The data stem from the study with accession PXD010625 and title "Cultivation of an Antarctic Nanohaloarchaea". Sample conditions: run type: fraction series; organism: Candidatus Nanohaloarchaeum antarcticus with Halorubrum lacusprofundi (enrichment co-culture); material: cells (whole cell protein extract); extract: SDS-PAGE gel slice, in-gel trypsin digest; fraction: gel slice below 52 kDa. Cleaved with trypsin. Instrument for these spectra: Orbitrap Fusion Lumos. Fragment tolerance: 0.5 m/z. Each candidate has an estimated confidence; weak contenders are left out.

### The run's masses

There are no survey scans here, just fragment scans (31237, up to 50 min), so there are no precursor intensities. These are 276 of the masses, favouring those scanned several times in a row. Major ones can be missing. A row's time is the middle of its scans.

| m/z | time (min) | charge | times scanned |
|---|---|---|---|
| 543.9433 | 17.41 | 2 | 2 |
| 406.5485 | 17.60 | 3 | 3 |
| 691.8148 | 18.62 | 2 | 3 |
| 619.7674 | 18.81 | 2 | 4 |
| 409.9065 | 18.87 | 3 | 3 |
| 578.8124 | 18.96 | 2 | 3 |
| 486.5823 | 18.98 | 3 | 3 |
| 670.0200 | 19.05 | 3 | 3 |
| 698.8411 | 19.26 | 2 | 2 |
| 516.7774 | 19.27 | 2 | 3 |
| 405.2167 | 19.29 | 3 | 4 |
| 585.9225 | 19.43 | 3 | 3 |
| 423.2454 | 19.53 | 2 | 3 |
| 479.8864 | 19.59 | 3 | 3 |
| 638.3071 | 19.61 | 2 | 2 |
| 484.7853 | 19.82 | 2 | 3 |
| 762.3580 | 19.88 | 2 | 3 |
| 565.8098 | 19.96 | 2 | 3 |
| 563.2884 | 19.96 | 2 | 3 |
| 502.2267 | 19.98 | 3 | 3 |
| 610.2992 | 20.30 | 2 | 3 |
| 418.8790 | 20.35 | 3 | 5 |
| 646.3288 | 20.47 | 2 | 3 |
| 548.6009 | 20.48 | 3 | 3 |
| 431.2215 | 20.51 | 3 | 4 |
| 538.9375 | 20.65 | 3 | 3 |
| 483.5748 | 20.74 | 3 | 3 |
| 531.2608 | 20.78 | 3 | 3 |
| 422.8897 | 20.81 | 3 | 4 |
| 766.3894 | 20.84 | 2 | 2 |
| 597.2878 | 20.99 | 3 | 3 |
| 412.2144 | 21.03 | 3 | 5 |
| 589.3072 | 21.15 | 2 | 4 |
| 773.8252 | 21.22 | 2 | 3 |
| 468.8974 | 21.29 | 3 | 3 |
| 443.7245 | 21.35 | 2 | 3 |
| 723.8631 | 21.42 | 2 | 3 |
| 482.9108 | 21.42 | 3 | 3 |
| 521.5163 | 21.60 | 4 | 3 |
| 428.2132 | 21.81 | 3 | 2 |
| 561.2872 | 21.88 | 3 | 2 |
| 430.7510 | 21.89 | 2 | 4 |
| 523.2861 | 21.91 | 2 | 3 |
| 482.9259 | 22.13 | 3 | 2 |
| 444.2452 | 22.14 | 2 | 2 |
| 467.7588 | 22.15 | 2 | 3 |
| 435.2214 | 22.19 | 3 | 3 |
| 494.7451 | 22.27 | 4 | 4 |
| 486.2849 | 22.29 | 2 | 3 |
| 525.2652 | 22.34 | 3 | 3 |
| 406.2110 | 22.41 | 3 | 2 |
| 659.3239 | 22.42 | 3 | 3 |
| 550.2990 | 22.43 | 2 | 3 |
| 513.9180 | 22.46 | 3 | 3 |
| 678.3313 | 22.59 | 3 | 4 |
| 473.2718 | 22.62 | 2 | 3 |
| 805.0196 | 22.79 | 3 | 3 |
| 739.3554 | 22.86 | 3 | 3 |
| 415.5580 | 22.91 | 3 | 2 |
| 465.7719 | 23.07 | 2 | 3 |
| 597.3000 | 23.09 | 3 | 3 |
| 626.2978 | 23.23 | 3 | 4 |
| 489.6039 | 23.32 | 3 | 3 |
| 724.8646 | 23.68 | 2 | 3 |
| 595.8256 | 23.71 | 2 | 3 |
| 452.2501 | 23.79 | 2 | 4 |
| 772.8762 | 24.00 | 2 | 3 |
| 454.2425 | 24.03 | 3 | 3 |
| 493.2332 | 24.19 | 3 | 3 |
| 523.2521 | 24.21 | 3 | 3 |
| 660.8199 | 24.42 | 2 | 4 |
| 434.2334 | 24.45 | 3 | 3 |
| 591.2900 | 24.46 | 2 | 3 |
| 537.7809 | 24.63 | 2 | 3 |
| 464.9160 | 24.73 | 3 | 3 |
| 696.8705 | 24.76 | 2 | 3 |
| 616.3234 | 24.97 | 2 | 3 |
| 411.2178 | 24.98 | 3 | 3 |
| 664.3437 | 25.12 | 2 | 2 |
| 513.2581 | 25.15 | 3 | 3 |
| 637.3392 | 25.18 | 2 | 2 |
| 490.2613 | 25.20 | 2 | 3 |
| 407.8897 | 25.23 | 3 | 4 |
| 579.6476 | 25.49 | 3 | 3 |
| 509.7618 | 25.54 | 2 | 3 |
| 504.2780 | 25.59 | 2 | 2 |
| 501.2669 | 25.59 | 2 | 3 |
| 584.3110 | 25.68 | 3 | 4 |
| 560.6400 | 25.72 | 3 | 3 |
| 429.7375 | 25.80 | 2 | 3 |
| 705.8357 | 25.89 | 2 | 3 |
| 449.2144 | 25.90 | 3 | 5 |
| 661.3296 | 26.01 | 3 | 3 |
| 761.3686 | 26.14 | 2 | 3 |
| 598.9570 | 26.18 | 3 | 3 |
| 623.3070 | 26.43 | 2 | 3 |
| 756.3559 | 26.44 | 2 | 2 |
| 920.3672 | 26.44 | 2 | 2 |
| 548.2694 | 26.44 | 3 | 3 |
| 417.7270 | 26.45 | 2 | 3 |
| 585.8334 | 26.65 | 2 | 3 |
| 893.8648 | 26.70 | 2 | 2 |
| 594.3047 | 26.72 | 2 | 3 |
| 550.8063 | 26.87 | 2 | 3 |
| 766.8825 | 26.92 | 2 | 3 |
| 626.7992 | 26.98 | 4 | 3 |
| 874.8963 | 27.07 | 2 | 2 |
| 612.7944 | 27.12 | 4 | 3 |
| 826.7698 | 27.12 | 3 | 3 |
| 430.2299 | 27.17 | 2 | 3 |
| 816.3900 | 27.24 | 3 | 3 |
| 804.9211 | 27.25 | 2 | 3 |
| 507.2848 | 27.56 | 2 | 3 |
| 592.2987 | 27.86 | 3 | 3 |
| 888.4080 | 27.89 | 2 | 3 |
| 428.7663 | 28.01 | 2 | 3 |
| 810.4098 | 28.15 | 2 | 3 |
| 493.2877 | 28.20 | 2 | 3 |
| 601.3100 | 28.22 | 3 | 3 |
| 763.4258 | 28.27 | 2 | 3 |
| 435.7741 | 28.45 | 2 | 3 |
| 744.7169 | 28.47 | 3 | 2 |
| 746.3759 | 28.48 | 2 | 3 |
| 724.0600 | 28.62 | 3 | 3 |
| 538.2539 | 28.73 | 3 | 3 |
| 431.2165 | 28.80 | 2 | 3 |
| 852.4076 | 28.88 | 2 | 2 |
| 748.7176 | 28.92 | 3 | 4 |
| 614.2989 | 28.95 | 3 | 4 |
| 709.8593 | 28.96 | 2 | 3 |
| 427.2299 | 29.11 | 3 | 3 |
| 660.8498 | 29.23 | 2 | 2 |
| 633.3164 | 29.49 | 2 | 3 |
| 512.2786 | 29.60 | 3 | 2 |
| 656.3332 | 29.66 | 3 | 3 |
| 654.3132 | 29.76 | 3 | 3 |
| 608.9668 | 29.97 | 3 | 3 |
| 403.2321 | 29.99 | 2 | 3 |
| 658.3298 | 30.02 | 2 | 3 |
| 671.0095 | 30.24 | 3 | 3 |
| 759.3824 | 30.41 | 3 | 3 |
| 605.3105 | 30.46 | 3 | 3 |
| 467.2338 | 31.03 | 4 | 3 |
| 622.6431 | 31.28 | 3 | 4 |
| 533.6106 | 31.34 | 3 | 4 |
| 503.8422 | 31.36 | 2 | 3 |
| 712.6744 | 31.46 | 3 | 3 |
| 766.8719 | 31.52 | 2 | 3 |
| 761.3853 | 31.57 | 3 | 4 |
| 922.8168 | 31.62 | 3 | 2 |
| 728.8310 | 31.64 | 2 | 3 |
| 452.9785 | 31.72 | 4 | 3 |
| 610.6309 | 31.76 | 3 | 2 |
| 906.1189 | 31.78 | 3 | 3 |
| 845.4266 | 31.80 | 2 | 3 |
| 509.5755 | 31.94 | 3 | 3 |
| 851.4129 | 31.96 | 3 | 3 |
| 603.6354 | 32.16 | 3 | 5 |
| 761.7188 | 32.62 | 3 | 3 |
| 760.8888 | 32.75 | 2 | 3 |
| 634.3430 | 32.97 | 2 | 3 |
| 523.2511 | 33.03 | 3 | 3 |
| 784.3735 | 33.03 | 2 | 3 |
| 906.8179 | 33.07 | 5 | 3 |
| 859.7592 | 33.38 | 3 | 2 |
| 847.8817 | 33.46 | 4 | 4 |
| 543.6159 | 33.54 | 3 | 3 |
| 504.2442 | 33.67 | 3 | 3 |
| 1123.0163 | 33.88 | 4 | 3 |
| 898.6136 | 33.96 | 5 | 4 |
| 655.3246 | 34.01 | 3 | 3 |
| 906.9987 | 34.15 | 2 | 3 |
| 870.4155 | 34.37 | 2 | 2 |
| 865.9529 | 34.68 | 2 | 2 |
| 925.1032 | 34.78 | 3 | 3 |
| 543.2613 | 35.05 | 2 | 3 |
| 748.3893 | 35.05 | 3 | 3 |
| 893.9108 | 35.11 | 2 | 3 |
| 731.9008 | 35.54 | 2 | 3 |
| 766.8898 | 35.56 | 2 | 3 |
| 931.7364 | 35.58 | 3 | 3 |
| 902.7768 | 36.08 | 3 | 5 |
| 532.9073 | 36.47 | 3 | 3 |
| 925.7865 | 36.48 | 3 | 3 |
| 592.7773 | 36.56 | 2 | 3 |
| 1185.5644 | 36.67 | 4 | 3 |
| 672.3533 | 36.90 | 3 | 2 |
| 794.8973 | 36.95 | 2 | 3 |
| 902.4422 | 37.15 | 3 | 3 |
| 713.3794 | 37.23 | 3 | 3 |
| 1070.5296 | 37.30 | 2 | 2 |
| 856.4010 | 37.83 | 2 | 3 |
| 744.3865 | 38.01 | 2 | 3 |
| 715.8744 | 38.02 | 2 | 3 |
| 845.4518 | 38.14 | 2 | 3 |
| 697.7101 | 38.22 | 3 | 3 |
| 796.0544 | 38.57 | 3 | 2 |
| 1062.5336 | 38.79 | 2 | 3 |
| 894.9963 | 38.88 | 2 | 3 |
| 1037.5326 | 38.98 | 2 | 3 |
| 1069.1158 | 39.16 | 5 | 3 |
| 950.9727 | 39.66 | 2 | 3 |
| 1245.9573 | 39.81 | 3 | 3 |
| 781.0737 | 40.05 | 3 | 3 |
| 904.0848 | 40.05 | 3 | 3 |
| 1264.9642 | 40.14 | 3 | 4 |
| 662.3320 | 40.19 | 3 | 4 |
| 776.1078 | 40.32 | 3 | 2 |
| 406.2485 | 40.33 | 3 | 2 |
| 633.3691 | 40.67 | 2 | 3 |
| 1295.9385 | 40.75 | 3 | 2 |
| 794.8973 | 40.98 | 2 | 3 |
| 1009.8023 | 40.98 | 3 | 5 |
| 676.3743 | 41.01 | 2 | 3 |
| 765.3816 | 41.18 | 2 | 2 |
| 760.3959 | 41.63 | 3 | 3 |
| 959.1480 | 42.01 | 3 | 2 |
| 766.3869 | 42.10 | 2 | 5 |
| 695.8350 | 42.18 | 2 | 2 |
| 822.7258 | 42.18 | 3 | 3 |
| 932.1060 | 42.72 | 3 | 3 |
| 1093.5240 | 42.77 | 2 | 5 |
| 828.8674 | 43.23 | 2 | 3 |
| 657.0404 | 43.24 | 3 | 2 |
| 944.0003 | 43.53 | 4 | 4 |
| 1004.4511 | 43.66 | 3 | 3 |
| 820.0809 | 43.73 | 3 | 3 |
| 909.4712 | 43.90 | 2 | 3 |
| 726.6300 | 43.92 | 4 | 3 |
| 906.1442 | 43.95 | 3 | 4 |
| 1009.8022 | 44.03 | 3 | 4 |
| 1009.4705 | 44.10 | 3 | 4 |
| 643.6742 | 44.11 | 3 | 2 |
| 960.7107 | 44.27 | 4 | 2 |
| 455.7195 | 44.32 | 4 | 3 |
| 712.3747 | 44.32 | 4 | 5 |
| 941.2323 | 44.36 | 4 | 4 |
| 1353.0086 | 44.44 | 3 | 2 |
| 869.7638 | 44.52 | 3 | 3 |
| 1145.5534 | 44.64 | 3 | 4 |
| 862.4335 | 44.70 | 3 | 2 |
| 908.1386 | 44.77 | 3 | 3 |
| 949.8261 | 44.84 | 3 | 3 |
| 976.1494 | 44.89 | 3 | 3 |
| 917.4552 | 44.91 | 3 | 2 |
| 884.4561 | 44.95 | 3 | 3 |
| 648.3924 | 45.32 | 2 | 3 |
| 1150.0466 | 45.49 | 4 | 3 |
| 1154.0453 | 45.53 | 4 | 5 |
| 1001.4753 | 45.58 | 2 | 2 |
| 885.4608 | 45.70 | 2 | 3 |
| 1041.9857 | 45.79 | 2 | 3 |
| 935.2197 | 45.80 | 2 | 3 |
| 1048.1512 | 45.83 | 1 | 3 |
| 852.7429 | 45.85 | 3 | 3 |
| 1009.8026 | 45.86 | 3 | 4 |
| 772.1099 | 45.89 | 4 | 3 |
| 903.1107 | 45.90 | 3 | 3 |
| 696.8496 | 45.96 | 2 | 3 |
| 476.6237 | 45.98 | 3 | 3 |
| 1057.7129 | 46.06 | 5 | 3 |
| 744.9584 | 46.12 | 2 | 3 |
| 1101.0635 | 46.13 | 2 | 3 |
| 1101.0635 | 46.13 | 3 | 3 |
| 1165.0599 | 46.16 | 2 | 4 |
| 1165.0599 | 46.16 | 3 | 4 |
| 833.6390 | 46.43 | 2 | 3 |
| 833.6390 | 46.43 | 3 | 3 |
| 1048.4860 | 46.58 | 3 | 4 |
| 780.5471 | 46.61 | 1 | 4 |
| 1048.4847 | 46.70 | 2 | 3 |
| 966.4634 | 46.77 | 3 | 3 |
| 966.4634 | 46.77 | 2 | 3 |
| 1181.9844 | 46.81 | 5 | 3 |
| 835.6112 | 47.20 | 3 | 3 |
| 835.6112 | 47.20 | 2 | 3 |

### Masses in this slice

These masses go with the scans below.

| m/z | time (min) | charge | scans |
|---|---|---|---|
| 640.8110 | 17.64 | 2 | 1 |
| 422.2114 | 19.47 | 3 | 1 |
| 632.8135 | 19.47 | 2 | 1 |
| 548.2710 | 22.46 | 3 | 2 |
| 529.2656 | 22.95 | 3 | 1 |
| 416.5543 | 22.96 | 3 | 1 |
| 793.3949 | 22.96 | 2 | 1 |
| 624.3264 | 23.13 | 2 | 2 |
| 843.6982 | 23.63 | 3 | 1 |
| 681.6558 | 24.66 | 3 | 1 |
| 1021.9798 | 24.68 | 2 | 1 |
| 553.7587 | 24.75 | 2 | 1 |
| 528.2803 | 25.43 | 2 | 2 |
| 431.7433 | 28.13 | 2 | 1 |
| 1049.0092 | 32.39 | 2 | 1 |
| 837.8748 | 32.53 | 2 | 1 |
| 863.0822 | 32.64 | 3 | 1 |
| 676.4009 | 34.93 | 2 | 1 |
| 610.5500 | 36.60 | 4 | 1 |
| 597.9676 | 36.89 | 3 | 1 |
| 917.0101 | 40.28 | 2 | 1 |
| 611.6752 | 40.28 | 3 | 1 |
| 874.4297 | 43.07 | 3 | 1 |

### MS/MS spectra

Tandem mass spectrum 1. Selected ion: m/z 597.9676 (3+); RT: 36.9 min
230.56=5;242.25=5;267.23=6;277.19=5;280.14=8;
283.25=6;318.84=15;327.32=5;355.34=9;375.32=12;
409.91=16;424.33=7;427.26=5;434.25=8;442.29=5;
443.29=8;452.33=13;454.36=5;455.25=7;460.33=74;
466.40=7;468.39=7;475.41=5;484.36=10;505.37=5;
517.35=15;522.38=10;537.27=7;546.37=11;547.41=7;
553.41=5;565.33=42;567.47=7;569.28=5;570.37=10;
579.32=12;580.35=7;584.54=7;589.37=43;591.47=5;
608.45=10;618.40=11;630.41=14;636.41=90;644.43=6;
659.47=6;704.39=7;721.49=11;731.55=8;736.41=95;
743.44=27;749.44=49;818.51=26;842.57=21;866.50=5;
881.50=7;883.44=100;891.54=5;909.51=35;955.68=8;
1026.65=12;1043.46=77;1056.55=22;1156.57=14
Peak labels: b6++ (283.25), b7++ (318.84), b8++ (375.32), b5-H2O (434.25), y4-NH3 (443.29), b5 (452.33), b9++ (455.25), y4 (460.33), y8++ (522.38), b6 (565.33), y5 (589.37), a7 (608.45), b7-H2O (618.40), b7 (636.41), y6 (736.41), b8 (749.44), y7-NH3 (866.50), y7 (883.44), b9-H2O (891.54), b9 (909.51), y8 (1043.46), b10 (1056.55), y9 (1156.57)
Top candidate: HAGSVLALC(cam)FFEPSTR [firm]

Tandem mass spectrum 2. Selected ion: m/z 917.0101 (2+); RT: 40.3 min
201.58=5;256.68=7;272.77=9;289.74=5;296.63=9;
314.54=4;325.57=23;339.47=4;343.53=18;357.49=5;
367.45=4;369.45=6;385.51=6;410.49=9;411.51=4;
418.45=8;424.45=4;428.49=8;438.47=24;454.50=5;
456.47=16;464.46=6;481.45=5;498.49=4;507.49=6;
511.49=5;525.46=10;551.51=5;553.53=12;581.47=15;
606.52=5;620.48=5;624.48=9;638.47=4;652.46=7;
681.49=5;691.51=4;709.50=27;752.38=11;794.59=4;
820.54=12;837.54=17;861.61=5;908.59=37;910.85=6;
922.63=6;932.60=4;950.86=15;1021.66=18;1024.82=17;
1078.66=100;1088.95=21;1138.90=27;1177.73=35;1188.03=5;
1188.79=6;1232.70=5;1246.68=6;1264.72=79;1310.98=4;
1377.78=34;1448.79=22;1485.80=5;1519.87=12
Peak labels: a4 (357.49), b4-H2O (367.45), y4 (418.45), a5 (428.49), b5-H2O (438.47), b5 (456.47), y10++ (511.49), b6-H2O (551.51), y5 (581.47), b7-H2O (638.47), y6 (652.46), y7-H2O (691.51), y7 (709.50), b9-H2O (794.59), y8-NH3 (820.54), y8 (837.54), y9 (908.59), y10 (1021.66), y11 (1078.66), y12 (1177.73), y13-H2O (1246.68), y13 (1264.72), y14 (1377.78), y15 (1448.79), y16 (1519.87)
Top candidate: ISIAALSVGLAQGAYEAAK [firm]

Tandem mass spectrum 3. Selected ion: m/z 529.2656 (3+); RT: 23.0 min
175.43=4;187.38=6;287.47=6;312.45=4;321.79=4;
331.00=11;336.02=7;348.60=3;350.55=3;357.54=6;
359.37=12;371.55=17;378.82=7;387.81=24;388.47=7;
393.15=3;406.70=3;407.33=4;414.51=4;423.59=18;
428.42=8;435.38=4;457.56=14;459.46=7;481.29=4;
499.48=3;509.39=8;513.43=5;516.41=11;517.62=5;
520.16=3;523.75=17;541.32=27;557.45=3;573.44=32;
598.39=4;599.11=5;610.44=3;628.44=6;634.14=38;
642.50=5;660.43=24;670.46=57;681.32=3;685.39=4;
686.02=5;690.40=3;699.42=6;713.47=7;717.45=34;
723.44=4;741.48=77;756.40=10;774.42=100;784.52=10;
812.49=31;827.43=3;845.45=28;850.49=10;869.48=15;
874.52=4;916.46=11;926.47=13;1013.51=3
Peak labels: y6++ (331.00), y7++ (359.37), b7++ (371.55), y8++ (387.81), b8++ (406.70), y9++ (423.59), b4 (428.42), b9++ (435.38), y4 (516.41), b5 (541.32), y5 (573.44), y6 (660.43), b6 (670.46), y7-H2O (699.42), a7 (713.47), y7 (717.45), b7-H2O (723.44), b7 (741.48), y8-H2O (756.40), y8 (774.42), a8 (784.52), b8 (812.49), y9-H2O (827.43), y9 (845.45), b9 (869.48), y10 (916.46), b10 (926.47), b11 (1013.51)
Top candidate: AREAIEAAGGSGGFHR [firm]

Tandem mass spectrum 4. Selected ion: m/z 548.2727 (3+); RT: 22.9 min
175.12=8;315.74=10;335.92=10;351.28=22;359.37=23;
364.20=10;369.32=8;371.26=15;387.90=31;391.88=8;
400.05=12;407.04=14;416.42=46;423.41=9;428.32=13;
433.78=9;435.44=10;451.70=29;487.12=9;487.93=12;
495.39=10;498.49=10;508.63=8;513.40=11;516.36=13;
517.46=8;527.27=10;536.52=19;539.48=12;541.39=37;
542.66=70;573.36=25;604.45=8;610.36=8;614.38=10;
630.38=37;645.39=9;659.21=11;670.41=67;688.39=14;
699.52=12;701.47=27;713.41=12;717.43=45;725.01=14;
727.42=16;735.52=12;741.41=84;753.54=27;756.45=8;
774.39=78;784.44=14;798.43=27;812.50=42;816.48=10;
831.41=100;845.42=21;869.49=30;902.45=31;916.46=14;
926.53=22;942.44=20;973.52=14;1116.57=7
Compared with scan 3, this peptide measures about 57.02 Da heavier. The peaks in common include scan 3's b6, b7, b7++, b8, b8++, b9, b9++ and b10. Moved by the same mass, divided by the ion's charge: scan 3's y4 to 573.36, y5 to 630.38, y6 to 717.43, y6++ to 359.37, y7 to 774.39.
Peak labels: y1 (175.12), y5++ (315.74), b6++ (335.92), y2-H2O (351.28), y6++ (359.37), y2 (369.32), b7++ (371.26), y7++ (387.90), b8++ (407.04), y8++ (416.42), b4 (428.32), b9++ (435.44), y9++ (451.70), b11-H2O++ (498.49), a5 (513.40), y3 (516.36), b5 (541.39), precursor-H2O+++ (542.66), y4 (573.36), y5 (630.38), b6 (670.41), a7 (713.41), y6 (717.43), b7 (741.41), y7-H2O (756.45), y7 (774.39), b8 (812.50), y8 (831.41), b9 (869.49), y9 (902.45), b10 (926.53), y10 (973.52)
Top candidate: AREAIEAAGGSGGFH(cam)R [good]

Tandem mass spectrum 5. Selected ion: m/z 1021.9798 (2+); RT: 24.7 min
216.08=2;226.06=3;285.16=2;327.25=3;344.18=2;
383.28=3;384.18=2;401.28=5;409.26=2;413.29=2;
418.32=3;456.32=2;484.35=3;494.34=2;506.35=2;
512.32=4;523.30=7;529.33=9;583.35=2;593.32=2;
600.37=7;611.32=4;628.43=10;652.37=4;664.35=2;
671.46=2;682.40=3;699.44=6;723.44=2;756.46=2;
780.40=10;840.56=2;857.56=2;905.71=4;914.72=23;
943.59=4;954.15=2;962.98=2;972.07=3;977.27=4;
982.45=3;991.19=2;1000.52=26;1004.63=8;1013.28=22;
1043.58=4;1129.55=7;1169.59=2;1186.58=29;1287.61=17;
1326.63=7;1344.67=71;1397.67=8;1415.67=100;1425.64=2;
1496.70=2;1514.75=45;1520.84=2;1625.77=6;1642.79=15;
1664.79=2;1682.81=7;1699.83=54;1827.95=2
Peak labels: b2 (216.08), b3-NH3 (327.25), b3 (344.18), b4-H2O (383.28), b4 (401.28), b5-NH3 (512.32), b5 (529.33), a6 (600.37), b6-NH3 (611.32), b6 (628.43), a7 (671.46), b7-NH3 (682.40), b7 (699.44), y6 (723.44), b8 (756.46), y7 (780.40), b9-NH3 (840.56), b9 (857.56), y18++ or b10 (914.72), y8 (943.59), y9-H2O (982.45), y9 (1000.52), precursor-H2O++ (1013.28), b11 (1043.58), y10 (1129.55), y11-NH3 (1169.59), y11 (1186.58), y12 (1287.61), y13-H2O (1326.63), y13 (1344.67), y14-H2O (1397.67), y14 (1415.67), y15-H2O (1496.70), y15 (1514.75), y16-NH3 (1625.77), y16 (1642.79), y17-NH3 (1682.81), y17 (1699.83), y18 (1827.95)
Top candidate: TNKGQVAGTGEGYGSENAFR [firm]

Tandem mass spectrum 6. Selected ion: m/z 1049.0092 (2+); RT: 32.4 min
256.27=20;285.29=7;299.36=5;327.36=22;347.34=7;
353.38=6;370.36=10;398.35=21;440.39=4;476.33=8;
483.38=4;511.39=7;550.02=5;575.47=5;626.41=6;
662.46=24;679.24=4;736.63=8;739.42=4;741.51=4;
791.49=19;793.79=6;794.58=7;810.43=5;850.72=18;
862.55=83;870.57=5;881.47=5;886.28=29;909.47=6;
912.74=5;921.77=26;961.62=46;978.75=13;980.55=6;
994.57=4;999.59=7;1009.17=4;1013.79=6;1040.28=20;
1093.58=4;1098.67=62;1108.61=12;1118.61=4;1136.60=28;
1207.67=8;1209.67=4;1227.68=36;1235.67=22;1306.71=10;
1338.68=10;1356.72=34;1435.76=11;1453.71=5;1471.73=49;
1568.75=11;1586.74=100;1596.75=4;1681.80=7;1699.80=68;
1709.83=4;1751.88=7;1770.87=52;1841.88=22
Peak labels: b3 (256.27), a4 (299.36), b4 (327.36), y3 (347.34), a5 (370.36), b5 (398.35), y4 (476.33), a6 (483.38), b6 (511.39), y10++ (550.02), y5 (575.47), b7 (626.41), y6 (662.46), y13++ (736.63), b8 (741.51), y7 (791.49), y15++ (850.72), y8 (862.55), b9 (870.57), y16++ (886.28), y17++ (921.77), y9 (961.62), b10 (999.59), y19++ (1013.79), precursor-H2O++ (1040.28), y10 (1098.67), a11 (1108.61), b11-H2O (1118.61), b11 (1136.60), a12 (1207.67), y11-H2O (1209.67), y11 (1227.68), b12 (1235.67), b13 (1306.71), y12-H2O (1338.68), y12 (1356.72), b14 (1435.76), y13-H2O (1453.71), y13 (1471.73), y14-H2O (1568.75), y14 (1586.74), y15-H2O (1681.80), y15 (1699.80), y16 (1770.87), y17 (1841.88)
Top candidate: AALAALDDEEHVAESVETAR [firm]

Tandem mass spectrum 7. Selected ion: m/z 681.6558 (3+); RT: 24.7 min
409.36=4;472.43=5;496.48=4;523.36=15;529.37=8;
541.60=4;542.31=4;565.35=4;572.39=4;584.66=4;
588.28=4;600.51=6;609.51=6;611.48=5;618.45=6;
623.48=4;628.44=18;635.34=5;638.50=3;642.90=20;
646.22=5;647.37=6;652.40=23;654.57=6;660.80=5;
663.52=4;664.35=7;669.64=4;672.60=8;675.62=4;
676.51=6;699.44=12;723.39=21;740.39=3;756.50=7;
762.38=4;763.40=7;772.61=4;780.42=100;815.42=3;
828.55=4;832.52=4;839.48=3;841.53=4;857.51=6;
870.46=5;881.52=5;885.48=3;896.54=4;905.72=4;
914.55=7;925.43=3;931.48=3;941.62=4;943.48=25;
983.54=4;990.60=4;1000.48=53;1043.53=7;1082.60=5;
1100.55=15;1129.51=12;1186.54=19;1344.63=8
Same neutral mass as scan 5, in a different charge state and at about the same time. The peaks in common include scan 5's b11, y6, y7, y8, y9, y10, y11 and y13.
Peak labels: b5 (529.37), y10++ (565.35), b6 (628.44), y13++ (672.60), b7 (699.44), y6 (723.39), b8 (756.50), y7-H2O (762.38), y7-NH3 (763.40), y7 (780.42), b9-H2O (839.48), b9 (857.51), b10-H2O (896.54), y8-H2O (925.43), y8 (943.48), y9 (1000.48), b11 (1043.53), b12-H2O (1082.60), b12 (1100.55), y10 (1129.51), y11 (1186.54), y13 (1344.63)
Top candidate: TNKGQVAGTGEGYGSENAFR [firm]

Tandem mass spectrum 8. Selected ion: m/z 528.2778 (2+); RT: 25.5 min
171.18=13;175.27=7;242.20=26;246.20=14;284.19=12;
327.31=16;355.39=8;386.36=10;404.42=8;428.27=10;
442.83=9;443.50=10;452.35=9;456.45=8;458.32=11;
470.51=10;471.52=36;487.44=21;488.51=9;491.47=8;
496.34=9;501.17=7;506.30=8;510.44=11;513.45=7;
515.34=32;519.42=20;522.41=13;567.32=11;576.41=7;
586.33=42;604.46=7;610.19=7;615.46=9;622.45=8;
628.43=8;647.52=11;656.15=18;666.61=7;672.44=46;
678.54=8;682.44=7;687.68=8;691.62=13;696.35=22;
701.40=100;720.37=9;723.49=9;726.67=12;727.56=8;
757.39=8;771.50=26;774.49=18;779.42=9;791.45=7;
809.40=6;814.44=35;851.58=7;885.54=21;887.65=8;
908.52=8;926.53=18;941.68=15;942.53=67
Peak labels: b2 (171.18), y1 (175.27), b3 (242.20), y2 (246.20), a4 (327.31), b4 (355.39), y9++ (443.50), b5-H2O (452.35), y4 (458.32), a6 (513.45), y5 (515.34), precursor-H2O++ (519.42), y6 (586.33), y7 (701.40), y8 (814.44), y9 (885.54), y10 (942.53)
Top candidate: IGAIDAGPDAR [firm]

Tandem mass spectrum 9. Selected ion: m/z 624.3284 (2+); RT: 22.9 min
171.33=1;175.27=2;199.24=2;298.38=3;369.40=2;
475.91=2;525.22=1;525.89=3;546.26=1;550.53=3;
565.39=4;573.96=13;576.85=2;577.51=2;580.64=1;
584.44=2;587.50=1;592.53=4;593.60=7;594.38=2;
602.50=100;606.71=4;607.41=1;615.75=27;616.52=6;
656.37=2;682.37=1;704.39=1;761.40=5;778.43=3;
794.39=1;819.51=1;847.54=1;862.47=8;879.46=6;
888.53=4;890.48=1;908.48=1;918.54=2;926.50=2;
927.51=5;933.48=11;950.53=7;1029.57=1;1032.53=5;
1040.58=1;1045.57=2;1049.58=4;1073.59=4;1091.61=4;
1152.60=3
Peak labels: b3 (298.38), b4 (369.40), y8++ (475.91), y10++ (573.96), y4 (592.53), b7 (656.37), y6-NH3 (761.40), y6 (778.43), y7-NH3 (862.47), y7 (879.46), b9 (926.50), y8-NH3 (933.48), y8 (950.53), y9-NH3 (1032.53), a10 (1045.57), y9 (1049.58), b10 (1073.59)
Top candidate: TPVATGENRFR [firm]

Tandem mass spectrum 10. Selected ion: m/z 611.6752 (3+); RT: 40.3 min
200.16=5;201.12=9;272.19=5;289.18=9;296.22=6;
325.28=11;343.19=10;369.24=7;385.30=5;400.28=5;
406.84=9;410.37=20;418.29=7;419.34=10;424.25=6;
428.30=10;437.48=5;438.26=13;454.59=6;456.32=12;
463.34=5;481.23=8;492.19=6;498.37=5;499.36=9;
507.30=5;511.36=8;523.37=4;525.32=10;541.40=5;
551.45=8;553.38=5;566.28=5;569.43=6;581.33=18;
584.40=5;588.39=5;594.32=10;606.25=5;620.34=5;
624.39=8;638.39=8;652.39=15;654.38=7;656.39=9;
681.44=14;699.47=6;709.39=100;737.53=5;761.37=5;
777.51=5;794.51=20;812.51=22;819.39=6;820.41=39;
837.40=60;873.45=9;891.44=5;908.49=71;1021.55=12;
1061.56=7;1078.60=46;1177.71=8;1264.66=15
Same neutral mass as scan 2, at another charge and at about the same time. Shared peaks include that scan's y7, y8, y9, y10, y10++, y11, y12 and y13.
Peak labels: y2-H2O (200.16), b2 (201.12), y3-NH3 (272.19), y3 (289.18), b3-H2O (296.22), b4 (385.30), y4-H2O (400.28), b9++ (406.84), y4 (418.29), y8++ (419.34), a5 (428.30), b5-H2O (438.26), b5 (456.32), b10++ (463.34), y10++ (511.36), a6 (541.40), b6-H2O (551.45), b6 (569.43), y5 (581.33), b7-H2O (638.39), y6 (652.39), b7 (656.39), b15-H2O++ (699.47), y7 (709.39), b8-H2O (737.53), b9-H2O (794.51), b9 (812.51), y8-H2O (819.39), y8-NH3 (820.41), y8 (837.40), y9-NH3 (891.44), y9 (908.49), y10 (1021.55), y11-NH3 (1061.56), y11 (1078.60), y12 (1177.71), y13 (1264.66)
Top candidate: ISIAALSVGLAQGAYEAAK [firm]

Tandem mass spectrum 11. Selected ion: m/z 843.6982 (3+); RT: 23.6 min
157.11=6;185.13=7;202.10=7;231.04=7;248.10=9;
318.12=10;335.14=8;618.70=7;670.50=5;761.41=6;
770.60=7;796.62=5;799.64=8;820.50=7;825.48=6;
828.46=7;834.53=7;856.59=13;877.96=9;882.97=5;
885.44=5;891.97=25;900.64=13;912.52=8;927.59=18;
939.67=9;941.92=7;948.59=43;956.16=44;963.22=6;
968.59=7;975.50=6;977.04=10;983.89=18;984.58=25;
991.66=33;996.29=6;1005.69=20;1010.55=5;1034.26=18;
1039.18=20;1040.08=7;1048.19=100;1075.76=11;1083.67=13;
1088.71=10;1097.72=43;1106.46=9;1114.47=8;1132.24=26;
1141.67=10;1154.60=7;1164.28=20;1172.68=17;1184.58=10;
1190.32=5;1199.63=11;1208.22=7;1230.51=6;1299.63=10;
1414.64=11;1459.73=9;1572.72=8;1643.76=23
Peak labels: a2 (157.11), b2 (185.13), y2-NH3 (231.04), y2 (248.10), y3-NH3 (318.12), y3 (335.14), b7 (670.50), y8 (885.44), b19-H2O++ (939.67), b19++ (948.59), y9 (956.16), b10 (968.59), b20++ (983.89), y10-NH3 (1010.55), b21-H2O++ (1039.18), b21++ (1048.19), b22-H2O++ (1088.71), b22++ (1097.72), y11 (1114.47), b23-H2O++ (1132.24), y23++ (1172.68), b12 (1184.58), y24++ (1208.22), b13 (1299.63), b14 (1414.64), y14 (1459.73), b16 (1572.72), b17 (1643.76)
Top candidate: LAGPTDDRAATDDDSAAHDAQVSND via the M+1 peak [firm]

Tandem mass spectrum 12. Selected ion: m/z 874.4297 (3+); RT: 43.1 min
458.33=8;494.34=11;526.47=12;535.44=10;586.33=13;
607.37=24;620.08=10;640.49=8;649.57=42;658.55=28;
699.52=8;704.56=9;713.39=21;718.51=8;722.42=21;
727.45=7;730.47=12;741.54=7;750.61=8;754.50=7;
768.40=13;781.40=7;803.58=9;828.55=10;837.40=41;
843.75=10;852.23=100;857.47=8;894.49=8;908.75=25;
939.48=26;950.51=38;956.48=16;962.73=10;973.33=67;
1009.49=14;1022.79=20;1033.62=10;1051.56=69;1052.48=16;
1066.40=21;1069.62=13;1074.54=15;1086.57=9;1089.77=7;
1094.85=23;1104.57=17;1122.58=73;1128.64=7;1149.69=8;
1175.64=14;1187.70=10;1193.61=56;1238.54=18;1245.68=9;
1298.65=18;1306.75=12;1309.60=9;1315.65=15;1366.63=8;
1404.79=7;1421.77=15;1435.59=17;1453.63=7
Peak labels: y4 (494.34), y9++ or b10-H2O++ (526.47), b10++ (535.44), y5 (607.37), b12-H2O++ (649.57), b12++ (658.55), b7-NH3 (713.39), y6 (722.42), b7 (730.47), b14-H2O++ (741.54), b14++ (750.61), y7 (837.40), b9-NH3 (939.48), y8 (950.51), b9 (956.48), y9-H2O (1033.62), y9 (1051.56), y9 13C (1052.48), b10 (1069.62), y10-H2O (1104.57), y10 (1122.58), y11-H2O (1175.64), y11 (1193.61), b12-NH3 (1298.65), y12 (1306.75), b12 (1315.65), y13-NH3 (1404.79), y13 (1421.77)
Top candidate: QLTSKGDPELMDLAATLDDLGFDR [firm]

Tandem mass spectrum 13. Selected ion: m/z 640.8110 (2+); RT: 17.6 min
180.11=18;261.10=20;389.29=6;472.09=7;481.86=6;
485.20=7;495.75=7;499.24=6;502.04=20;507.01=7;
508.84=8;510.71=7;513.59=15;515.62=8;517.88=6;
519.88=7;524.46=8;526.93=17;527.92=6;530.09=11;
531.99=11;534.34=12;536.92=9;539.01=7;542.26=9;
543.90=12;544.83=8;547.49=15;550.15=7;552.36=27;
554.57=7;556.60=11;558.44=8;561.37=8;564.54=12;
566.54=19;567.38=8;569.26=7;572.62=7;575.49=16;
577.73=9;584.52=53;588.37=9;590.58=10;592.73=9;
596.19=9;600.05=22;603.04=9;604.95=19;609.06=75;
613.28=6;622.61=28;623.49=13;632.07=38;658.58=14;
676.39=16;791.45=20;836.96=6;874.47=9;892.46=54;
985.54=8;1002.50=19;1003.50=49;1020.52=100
Peak labels: b2 (261.10), b3 (389.29), b4-H2O (472.09), y9++ (510.71), y10++ (584.52), precursor-H2O++ (632.07), y6 (676.39), y7 (791.45), y8-H2O (874.47), y8 (892.46), y9-H2O (1002.50), y9-NH3 (1003.50), y9 (1020.52)
Top candidate: LM(ox)QTDENTGKK [firm]

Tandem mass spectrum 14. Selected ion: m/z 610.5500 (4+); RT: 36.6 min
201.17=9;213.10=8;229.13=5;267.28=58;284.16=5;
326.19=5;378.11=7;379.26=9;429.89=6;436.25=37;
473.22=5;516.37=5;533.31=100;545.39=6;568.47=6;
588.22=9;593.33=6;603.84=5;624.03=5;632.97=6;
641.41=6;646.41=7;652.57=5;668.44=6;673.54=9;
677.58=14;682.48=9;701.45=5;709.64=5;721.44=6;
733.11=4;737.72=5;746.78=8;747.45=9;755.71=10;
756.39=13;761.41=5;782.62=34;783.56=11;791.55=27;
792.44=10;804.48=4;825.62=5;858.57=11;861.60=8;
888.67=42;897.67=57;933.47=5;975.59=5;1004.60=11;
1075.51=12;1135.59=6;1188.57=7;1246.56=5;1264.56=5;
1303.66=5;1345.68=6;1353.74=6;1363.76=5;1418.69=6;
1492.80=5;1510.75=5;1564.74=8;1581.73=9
Peak labels: a2 (201.17), b2 (229.13), y5++ (267.28), y3 (379.26), y8++ (429.89), y4 (436.25), b4-H2O (473.22), y5-NH3 (516.37), y5 (533.31), b5-H2O or y11++ (588.22), b11++ (632.97), y6 (646.41), b12-H2O++ (673.54), b12++ (682.48), b13++ or b21+++ (755.71), y7 (761.41), b14-H2O++ (782.62), b14++ (791.55), y15++ (825.62), y8 (858.57), b16-H2O++ (888.67), b16++ (897.67), b11-H2O (1246.56), b11 (1264.56), b12-H2O (1345.68), b12 (1363.76), b13-H2O (1492.80), b13 (1510.75), b14 (1581.73)
Top candidate: EVFDDLAAEHHVFAPDLPGFGR [firm]

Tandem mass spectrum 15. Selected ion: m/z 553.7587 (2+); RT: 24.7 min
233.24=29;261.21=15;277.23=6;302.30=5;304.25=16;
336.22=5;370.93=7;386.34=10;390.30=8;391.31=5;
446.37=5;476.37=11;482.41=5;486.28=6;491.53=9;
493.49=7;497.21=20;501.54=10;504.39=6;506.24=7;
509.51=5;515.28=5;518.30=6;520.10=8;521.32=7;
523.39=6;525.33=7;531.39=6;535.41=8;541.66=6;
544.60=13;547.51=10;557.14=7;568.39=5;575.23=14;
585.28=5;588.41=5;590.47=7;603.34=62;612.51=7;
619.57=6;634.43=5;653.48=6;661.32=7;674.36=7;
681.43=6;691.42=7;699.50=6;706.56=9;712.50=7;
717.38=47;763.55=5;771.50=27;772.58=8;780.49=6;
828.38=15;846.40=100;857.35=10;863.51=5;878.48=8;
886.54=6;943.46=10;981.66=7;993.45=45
Peak labels: y2 (304.25), b3 (336.22), y7++ (386.34), y4 (446.37), precursor-H2O++ (544.60), y5 (575.23), b6 (661.32), y6 (674.36), y7 (771.50), y7 13C (772.58), y8 (886.54), y9 (943.46)
Top candidate: YGDPVEAAER [good]; IFENPSDER [speculative]

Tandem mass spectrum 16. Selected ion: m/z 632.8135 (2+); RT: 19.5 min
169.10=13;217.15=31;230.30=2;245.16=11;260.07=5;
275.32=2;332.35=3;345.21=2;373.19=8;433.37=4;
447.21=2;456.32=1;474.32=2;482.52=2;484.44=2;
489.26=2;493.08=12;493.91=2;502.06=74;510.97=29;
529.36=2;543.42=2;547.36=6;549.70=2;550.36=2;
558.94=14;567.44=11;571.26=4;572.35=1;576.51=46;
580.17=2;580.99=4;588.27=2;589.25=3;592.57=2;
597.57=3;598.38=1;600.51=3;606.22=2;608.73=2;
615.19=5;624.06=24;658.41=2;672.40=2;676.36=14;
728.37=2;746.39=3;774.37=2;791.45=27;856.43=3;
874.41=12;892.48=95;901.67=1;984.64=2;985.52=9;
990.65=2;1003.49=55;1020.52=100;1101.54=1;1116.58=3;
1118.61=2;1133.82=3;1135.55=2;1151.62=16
Against scan 13, this peptide measures about 16.00 Da lighter. Recurring here: that scan's y6, y7, y8, y9 and y9++. Moved by the same mass, divided by the ion's charge: that scan's b2 to 245.16, b3 to 373.19, y10++ to 576.51.
Peak labels: a2 (217.15), b2 (245.16), y3 (332.35), a3 (345.21), b3 (373.19), y4 (433.37), b4 (474.32), y9-H2O++ (502.06), y9++ (510.97), y5 (547.36), y10-H2O++ (567.44), b5-H2O (571.26), y10++ (576.51), b5 (589.25), precursor-H2O++ (624.06), y6-H2O (658.41), y6 (676.36), y7-NH3 (774.37), y7 (791.45), y8-H2O (874.41), y8 (892.48), y9-NH3 (1003.49), y9 (1020.52), y10 (1151.62)
Top candidate: LMQTDENTGKK [firm]

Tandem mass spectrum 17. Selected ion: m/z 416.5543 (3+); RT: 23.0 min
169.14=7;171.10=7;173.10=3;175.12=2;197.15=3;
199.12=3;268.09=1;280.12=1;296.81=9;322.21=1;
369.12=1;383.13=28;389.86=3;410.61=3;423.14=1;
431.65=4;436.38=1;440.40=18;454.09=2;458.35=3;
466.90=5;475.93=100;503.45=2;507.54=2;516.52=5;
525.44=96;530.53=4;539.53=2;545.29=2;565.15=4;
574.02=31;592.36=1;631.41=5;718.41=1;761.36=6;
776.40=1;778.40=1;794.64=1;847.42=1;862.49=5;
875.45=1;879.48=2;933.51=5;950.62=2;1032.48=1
Peak labels: a2 (171.10), b2 (199.12), y4++ (296.81), y10+++ (383.13), y6++ (389.86), precursor-H2O+++ (410.61), y7++ (440.40), y8-H2O++ (466.90), y8++ (475.93), y9++ (525.44), y10++ (574.02), y6-NH3 (761.36), y7-NH3 (862.49), y8-NH3 (933.51)
Top candidate: TPVATGENRFR [firm]

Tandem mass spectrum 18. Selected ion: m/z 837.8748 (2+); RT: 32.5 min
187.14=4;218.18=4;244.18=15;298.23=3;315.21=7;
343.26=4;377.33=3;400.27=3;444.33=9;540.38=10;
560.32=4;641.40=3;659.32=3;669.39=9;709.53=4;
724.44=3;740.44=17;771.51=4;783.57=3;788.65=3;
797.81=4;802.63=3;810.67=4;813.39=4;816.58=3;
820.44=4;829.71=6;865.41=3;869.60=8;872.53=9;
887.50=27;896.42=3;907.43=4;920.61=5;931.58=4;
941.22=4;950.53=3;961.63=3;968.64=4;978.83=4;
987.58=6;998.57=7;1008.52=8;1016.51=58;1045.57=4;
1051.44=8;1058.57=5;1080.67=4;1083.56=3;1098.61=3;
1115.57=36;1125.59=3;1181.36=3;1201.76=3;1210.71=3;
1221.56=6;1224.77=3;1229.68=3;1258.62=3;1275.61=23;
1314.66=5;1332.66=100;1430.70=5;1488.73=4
Peak labels: b2 (187.14), b3 (244.18), a4 (315.21), b4 (343.26), y3 (377.33), b5 (400.27), y7++ (444.33), y4 (540.38), b6 (560.32), b7-H2O (641.40), b7 (659.32), y5 (669.39), y6 (740.44), y7 (887.50), a9 (907.43), y8-H2O (998.57), y8 (1016.51), y9-NH3 (1098.61), y9 (1115.57), y10-NH3 (1258.62), y10 (1275.61), y11-H2O (1314.66), y11 (1332.66), y13 (1488.73)
Top candidate: DAGVGC(cam)VEFAEYTTR [firm]

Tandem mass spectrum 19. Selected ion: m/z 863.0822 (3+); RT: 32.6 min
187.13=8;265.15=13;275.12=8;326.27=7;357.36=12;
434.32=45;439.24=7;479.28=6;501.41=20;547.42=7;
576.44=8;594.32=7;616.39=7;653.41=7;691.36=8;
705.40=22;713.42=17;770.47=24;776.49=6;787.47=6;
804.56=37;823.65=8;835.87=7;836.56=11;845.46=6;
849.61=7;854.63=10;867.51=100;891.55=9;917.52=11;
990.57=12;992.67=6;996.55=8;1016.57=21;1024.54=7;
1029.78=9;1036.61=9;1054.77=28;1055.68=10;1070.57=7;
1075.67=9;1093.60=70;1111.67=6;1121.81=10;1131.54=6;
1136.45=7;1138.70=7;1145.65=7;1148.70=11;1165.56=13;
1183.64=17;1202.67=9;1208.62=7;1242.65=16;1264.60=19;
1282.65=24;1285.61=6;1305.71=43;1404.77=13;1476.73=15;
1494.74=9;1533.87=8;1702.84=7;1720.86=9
Peak labels: y3++ (187.13), a2 (265.15), b2-H2O (275.12), y7++ (357.36), y9++ (434.32), b4 (479.28), y5 (501.41), y11++ (547.42), y6 (616.39), y13++ (653.41), y7 (713.42), y8 (770.47), a7 (776.49), b14-H2O++ (787.47), b7 (804.56), y16++ (835.87), y9-H2O (849.61), y9 (867.51), b8 (917.52), y10 (996.55), b9-H2O (1036.61), y11-H2O (1075.67), y11 (1093.60), b10-H2O (1165.56), b10 (1183.64), y12 (1208.62), b11-H2O (1264.60), b11 (1282.65), y13 (1305.71), y14 (1404.77), b13-H2O (1476.73), b13 (1494.74), y15 (1533.87), b15-H2O (1702.84), b15 (1720.86)
Top candidate: EYGEPLDIHEVPDPEPGPDGAVVR [firm]

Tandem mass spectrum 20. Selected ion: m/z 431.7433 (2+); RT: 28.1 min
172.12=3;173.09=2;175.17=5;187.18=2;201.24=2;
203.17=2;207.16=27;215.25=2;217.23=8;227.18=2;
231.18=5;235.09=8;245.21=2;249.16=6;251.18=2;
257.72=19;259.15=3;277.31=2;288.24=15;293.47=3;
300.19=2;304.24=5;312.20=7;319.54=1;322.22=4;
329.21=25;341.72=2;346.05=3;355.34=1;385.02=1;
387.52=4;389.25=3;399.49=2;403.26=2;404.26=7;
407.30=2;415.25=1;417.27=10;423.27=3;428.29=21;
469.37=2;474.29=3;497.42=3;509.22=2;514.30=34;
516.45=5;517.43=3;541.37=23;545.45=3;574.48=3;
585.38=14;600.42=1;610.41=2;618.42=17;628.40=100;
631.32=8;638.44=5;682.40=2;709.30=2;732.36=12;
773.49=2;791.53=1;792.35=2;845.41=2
Peak labels: y1 (175.17), a2 (207.16), b2-H2O (217.23), b2 (235.09), b3-H2O (304.24), y3-NH3 (312.20), b3 (322.22), y3 (329.21), b4-H2O (417.27), y4 (428.29), b5-H2O (516.45), y5 (541.37), y6-H2O (610.41), y6 (628.40), b6 (631.32)
Top candidate: AYSLVPGR [firm]

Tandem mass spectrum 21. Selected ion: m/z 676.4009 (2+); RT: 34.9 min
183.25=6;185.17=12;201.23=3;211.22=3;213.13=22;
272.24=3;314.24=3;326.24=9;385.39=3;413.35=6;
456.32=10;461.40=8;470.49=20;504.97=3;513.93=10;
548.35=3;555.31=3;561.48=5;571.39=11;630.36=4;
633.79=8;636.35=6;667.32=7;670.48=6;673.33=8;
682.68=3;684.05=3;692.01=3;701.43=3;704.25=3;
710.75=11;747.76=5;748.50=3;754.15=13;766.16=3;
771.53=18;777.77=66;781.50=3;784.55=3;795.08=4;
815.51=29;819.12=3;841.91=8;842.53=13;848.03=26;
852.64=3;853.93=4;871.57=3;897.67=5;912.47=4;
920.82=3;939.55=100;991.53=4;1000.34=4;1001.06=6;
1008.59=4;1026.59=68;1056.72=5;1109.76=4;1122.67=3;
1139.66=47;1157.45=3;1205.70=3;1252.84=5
Peak labels: a2 (185.17), b2 (213.13), y2 (272.24), b3 (326.24), b4 (413.35), y4 (456.32), y9++ (470.49), y10++ (513.93), y5 (571.39), y6 (670.48), y7 (771.53), b8 (781.50), y8 (842.53), y9 (939.55), y10-H2O (1008.59), y10 (1026.59), y11-NH3 (1122.67), y11 (1139.66), y12 (1252.84)
Top candidate: VLLSPATVDALPR [firm]

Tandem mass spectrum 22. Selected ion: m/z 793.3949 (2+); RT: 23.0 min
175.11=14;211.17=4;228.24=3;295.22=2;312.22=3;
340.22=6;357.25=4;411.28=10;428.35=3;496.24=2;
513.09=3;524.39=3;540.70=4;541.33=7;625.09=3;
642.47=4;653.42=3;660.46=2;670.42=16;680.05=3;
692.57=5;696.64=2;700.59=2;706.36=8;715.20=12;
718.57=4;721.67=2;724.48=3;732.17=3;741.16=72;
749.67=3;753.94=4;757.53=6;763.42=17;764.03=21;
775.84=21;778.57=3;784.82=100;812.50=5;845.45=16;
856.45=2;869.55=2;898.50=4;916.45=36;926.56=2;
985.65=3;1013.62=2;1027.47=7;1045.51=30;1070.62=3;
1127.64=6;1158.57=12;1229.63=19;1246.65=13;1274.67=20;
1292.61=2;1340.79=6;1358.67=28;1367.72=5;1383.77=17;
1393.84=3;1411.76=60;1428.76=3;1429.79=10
The same neutral mass as scan 3, in a different charge state and at about the same time. Recurring here: scan 3's b6, b8, b9, b10, b11, y6, y9 and y10.
Peak labels: y1 (175.11), b2-NH3 (211.17), b2 (228.24), y2-NH3 (295.22), y2 (312.22), b3-NH3 (340.22), b3 (357.25), b4-NH3 (411.28), b4 (428.35), b5-NH3 (524.39), b5 (541.33), b6-NH3 (653.42), y6 (660.46), b6 (670.42), y14++ (680.05), b15++ (706.36), b7-NH3 (724.48), precursor-H2O++ (784.82), b8 (812.50), y9 (845.45), b9 (869.55), y10 (916.45), b10 (926.56), b11 (1013.62), y11-H2O (1027.47), y11 (1045.51), b12 (1070.62), b13 (1127.64), y12 (1158.57), y13 (1229.63), a14 (1246.65), b14 (1274.67), y14-H2O (1340.79), y14 (1358.67), a15 (1383.77), b15 (1411.76)
Top candidate: AREAIEAAGGSGGFHR [firm]

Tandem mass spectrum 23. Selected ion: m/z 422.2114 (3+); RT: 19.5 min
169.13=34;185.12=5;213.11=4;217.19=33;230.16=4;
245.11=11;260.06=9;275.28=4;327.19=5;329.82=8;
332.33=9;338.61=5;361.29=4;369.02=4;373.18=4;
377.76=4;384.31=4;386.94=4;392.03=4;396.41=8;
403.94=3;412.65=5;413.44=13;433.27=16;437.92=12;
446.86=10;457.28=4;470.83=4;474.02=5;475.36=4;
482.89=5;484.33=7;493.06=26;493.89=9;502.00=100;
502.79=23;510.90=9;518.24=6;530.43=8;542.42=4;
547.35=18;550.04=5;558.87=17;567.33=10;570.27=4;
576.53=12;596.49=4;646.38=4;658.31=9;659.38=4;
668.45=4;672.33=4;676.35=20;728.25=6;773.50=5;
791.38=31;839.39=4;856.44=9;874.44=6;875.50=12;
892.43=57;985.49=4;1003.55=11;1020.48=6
Same neutral mass as scan 16, at another charge and at about the same time. The peaks in common include scan 16's y4, y5, y6, y7, y8, y9, y9++ and y10++.
Peak labels: a2 or y4++ (217.19), b2 (245.11), y2 (275.28), y3 (332.33), y6++ (338.61), b3 (373.18), y7++ (396.41), y4 (433.27), y8-H2O++ (437.92), y8++ (446.86), b4-NH3 (457.28), y9++ (510.90), y5 (547.35), y10-H2O++ (567.33), y10++ (576.53), y6-H2O (658.31), y6-H2O 13C (659.38), y6 (676.35), y7 (791.38), y8-H2O (874.44), y8 (892.43), y9 (1020.48)
Top candidate: LMQTDENTGKK [firm]

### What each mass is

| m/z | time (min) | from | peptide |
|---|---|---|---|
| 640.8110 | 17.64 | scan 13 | LM(ox)QTDENTGKK |
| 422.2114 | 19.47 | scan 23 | LMQTDENTGKK |
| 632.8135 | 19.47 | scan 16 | LMQTDENTGKK |
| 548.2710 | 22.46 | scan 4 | AREAIEAAGGSGGFH(cam)R |
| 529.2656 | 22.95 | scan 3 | AREAIEAAGGSGGFHR |
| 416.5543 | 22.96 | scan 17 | TPVATGENRFR |
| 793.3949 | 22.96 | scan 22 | AREAIEAAGGSGGFHR |
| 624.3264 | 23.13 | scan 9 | TPVATGENRFR |
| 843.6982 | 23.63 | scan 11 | LAGPTDDRAATDDDSAAHDAQVSND via the M+1 peak |
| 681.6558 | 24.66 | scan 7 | TNKGQVAGTGEGYGSENAFR |
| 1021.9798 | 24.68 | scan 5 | TNKGQVAGTGEGYGSENAFR |
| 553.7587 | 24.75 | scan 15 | YGDPVEAAER |
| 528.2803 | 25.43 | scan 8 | IGAIDAGPDAR |
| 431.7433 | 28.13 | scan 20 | AYSLVPGR |
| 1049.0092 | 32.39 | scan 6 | AALAALDDEEHVAESVETAR |
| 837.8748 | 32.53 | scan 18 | DAGVGC(cam)VEFAEYTTR |
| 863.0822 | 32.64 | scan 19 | EYGEPLDIHEVPDPEPGPDGAVVR |
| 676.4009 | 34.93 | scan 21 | VLLSPATVDALPR |
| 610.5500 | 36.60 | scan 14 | EVFDDLAAEHHVFAPDLPGFGR |
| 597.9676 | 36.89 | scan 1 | HAGSVLALC(cam)FFEPSTR |
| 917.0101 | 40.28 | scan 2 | ISIAALSVGLAQGAYEAAK |
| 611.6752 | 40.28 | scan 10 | ISIAALSVGLAQGAYEAAK |
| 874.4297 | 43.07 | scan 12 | QLTSKGDPELMDLAATLDDLGFDR |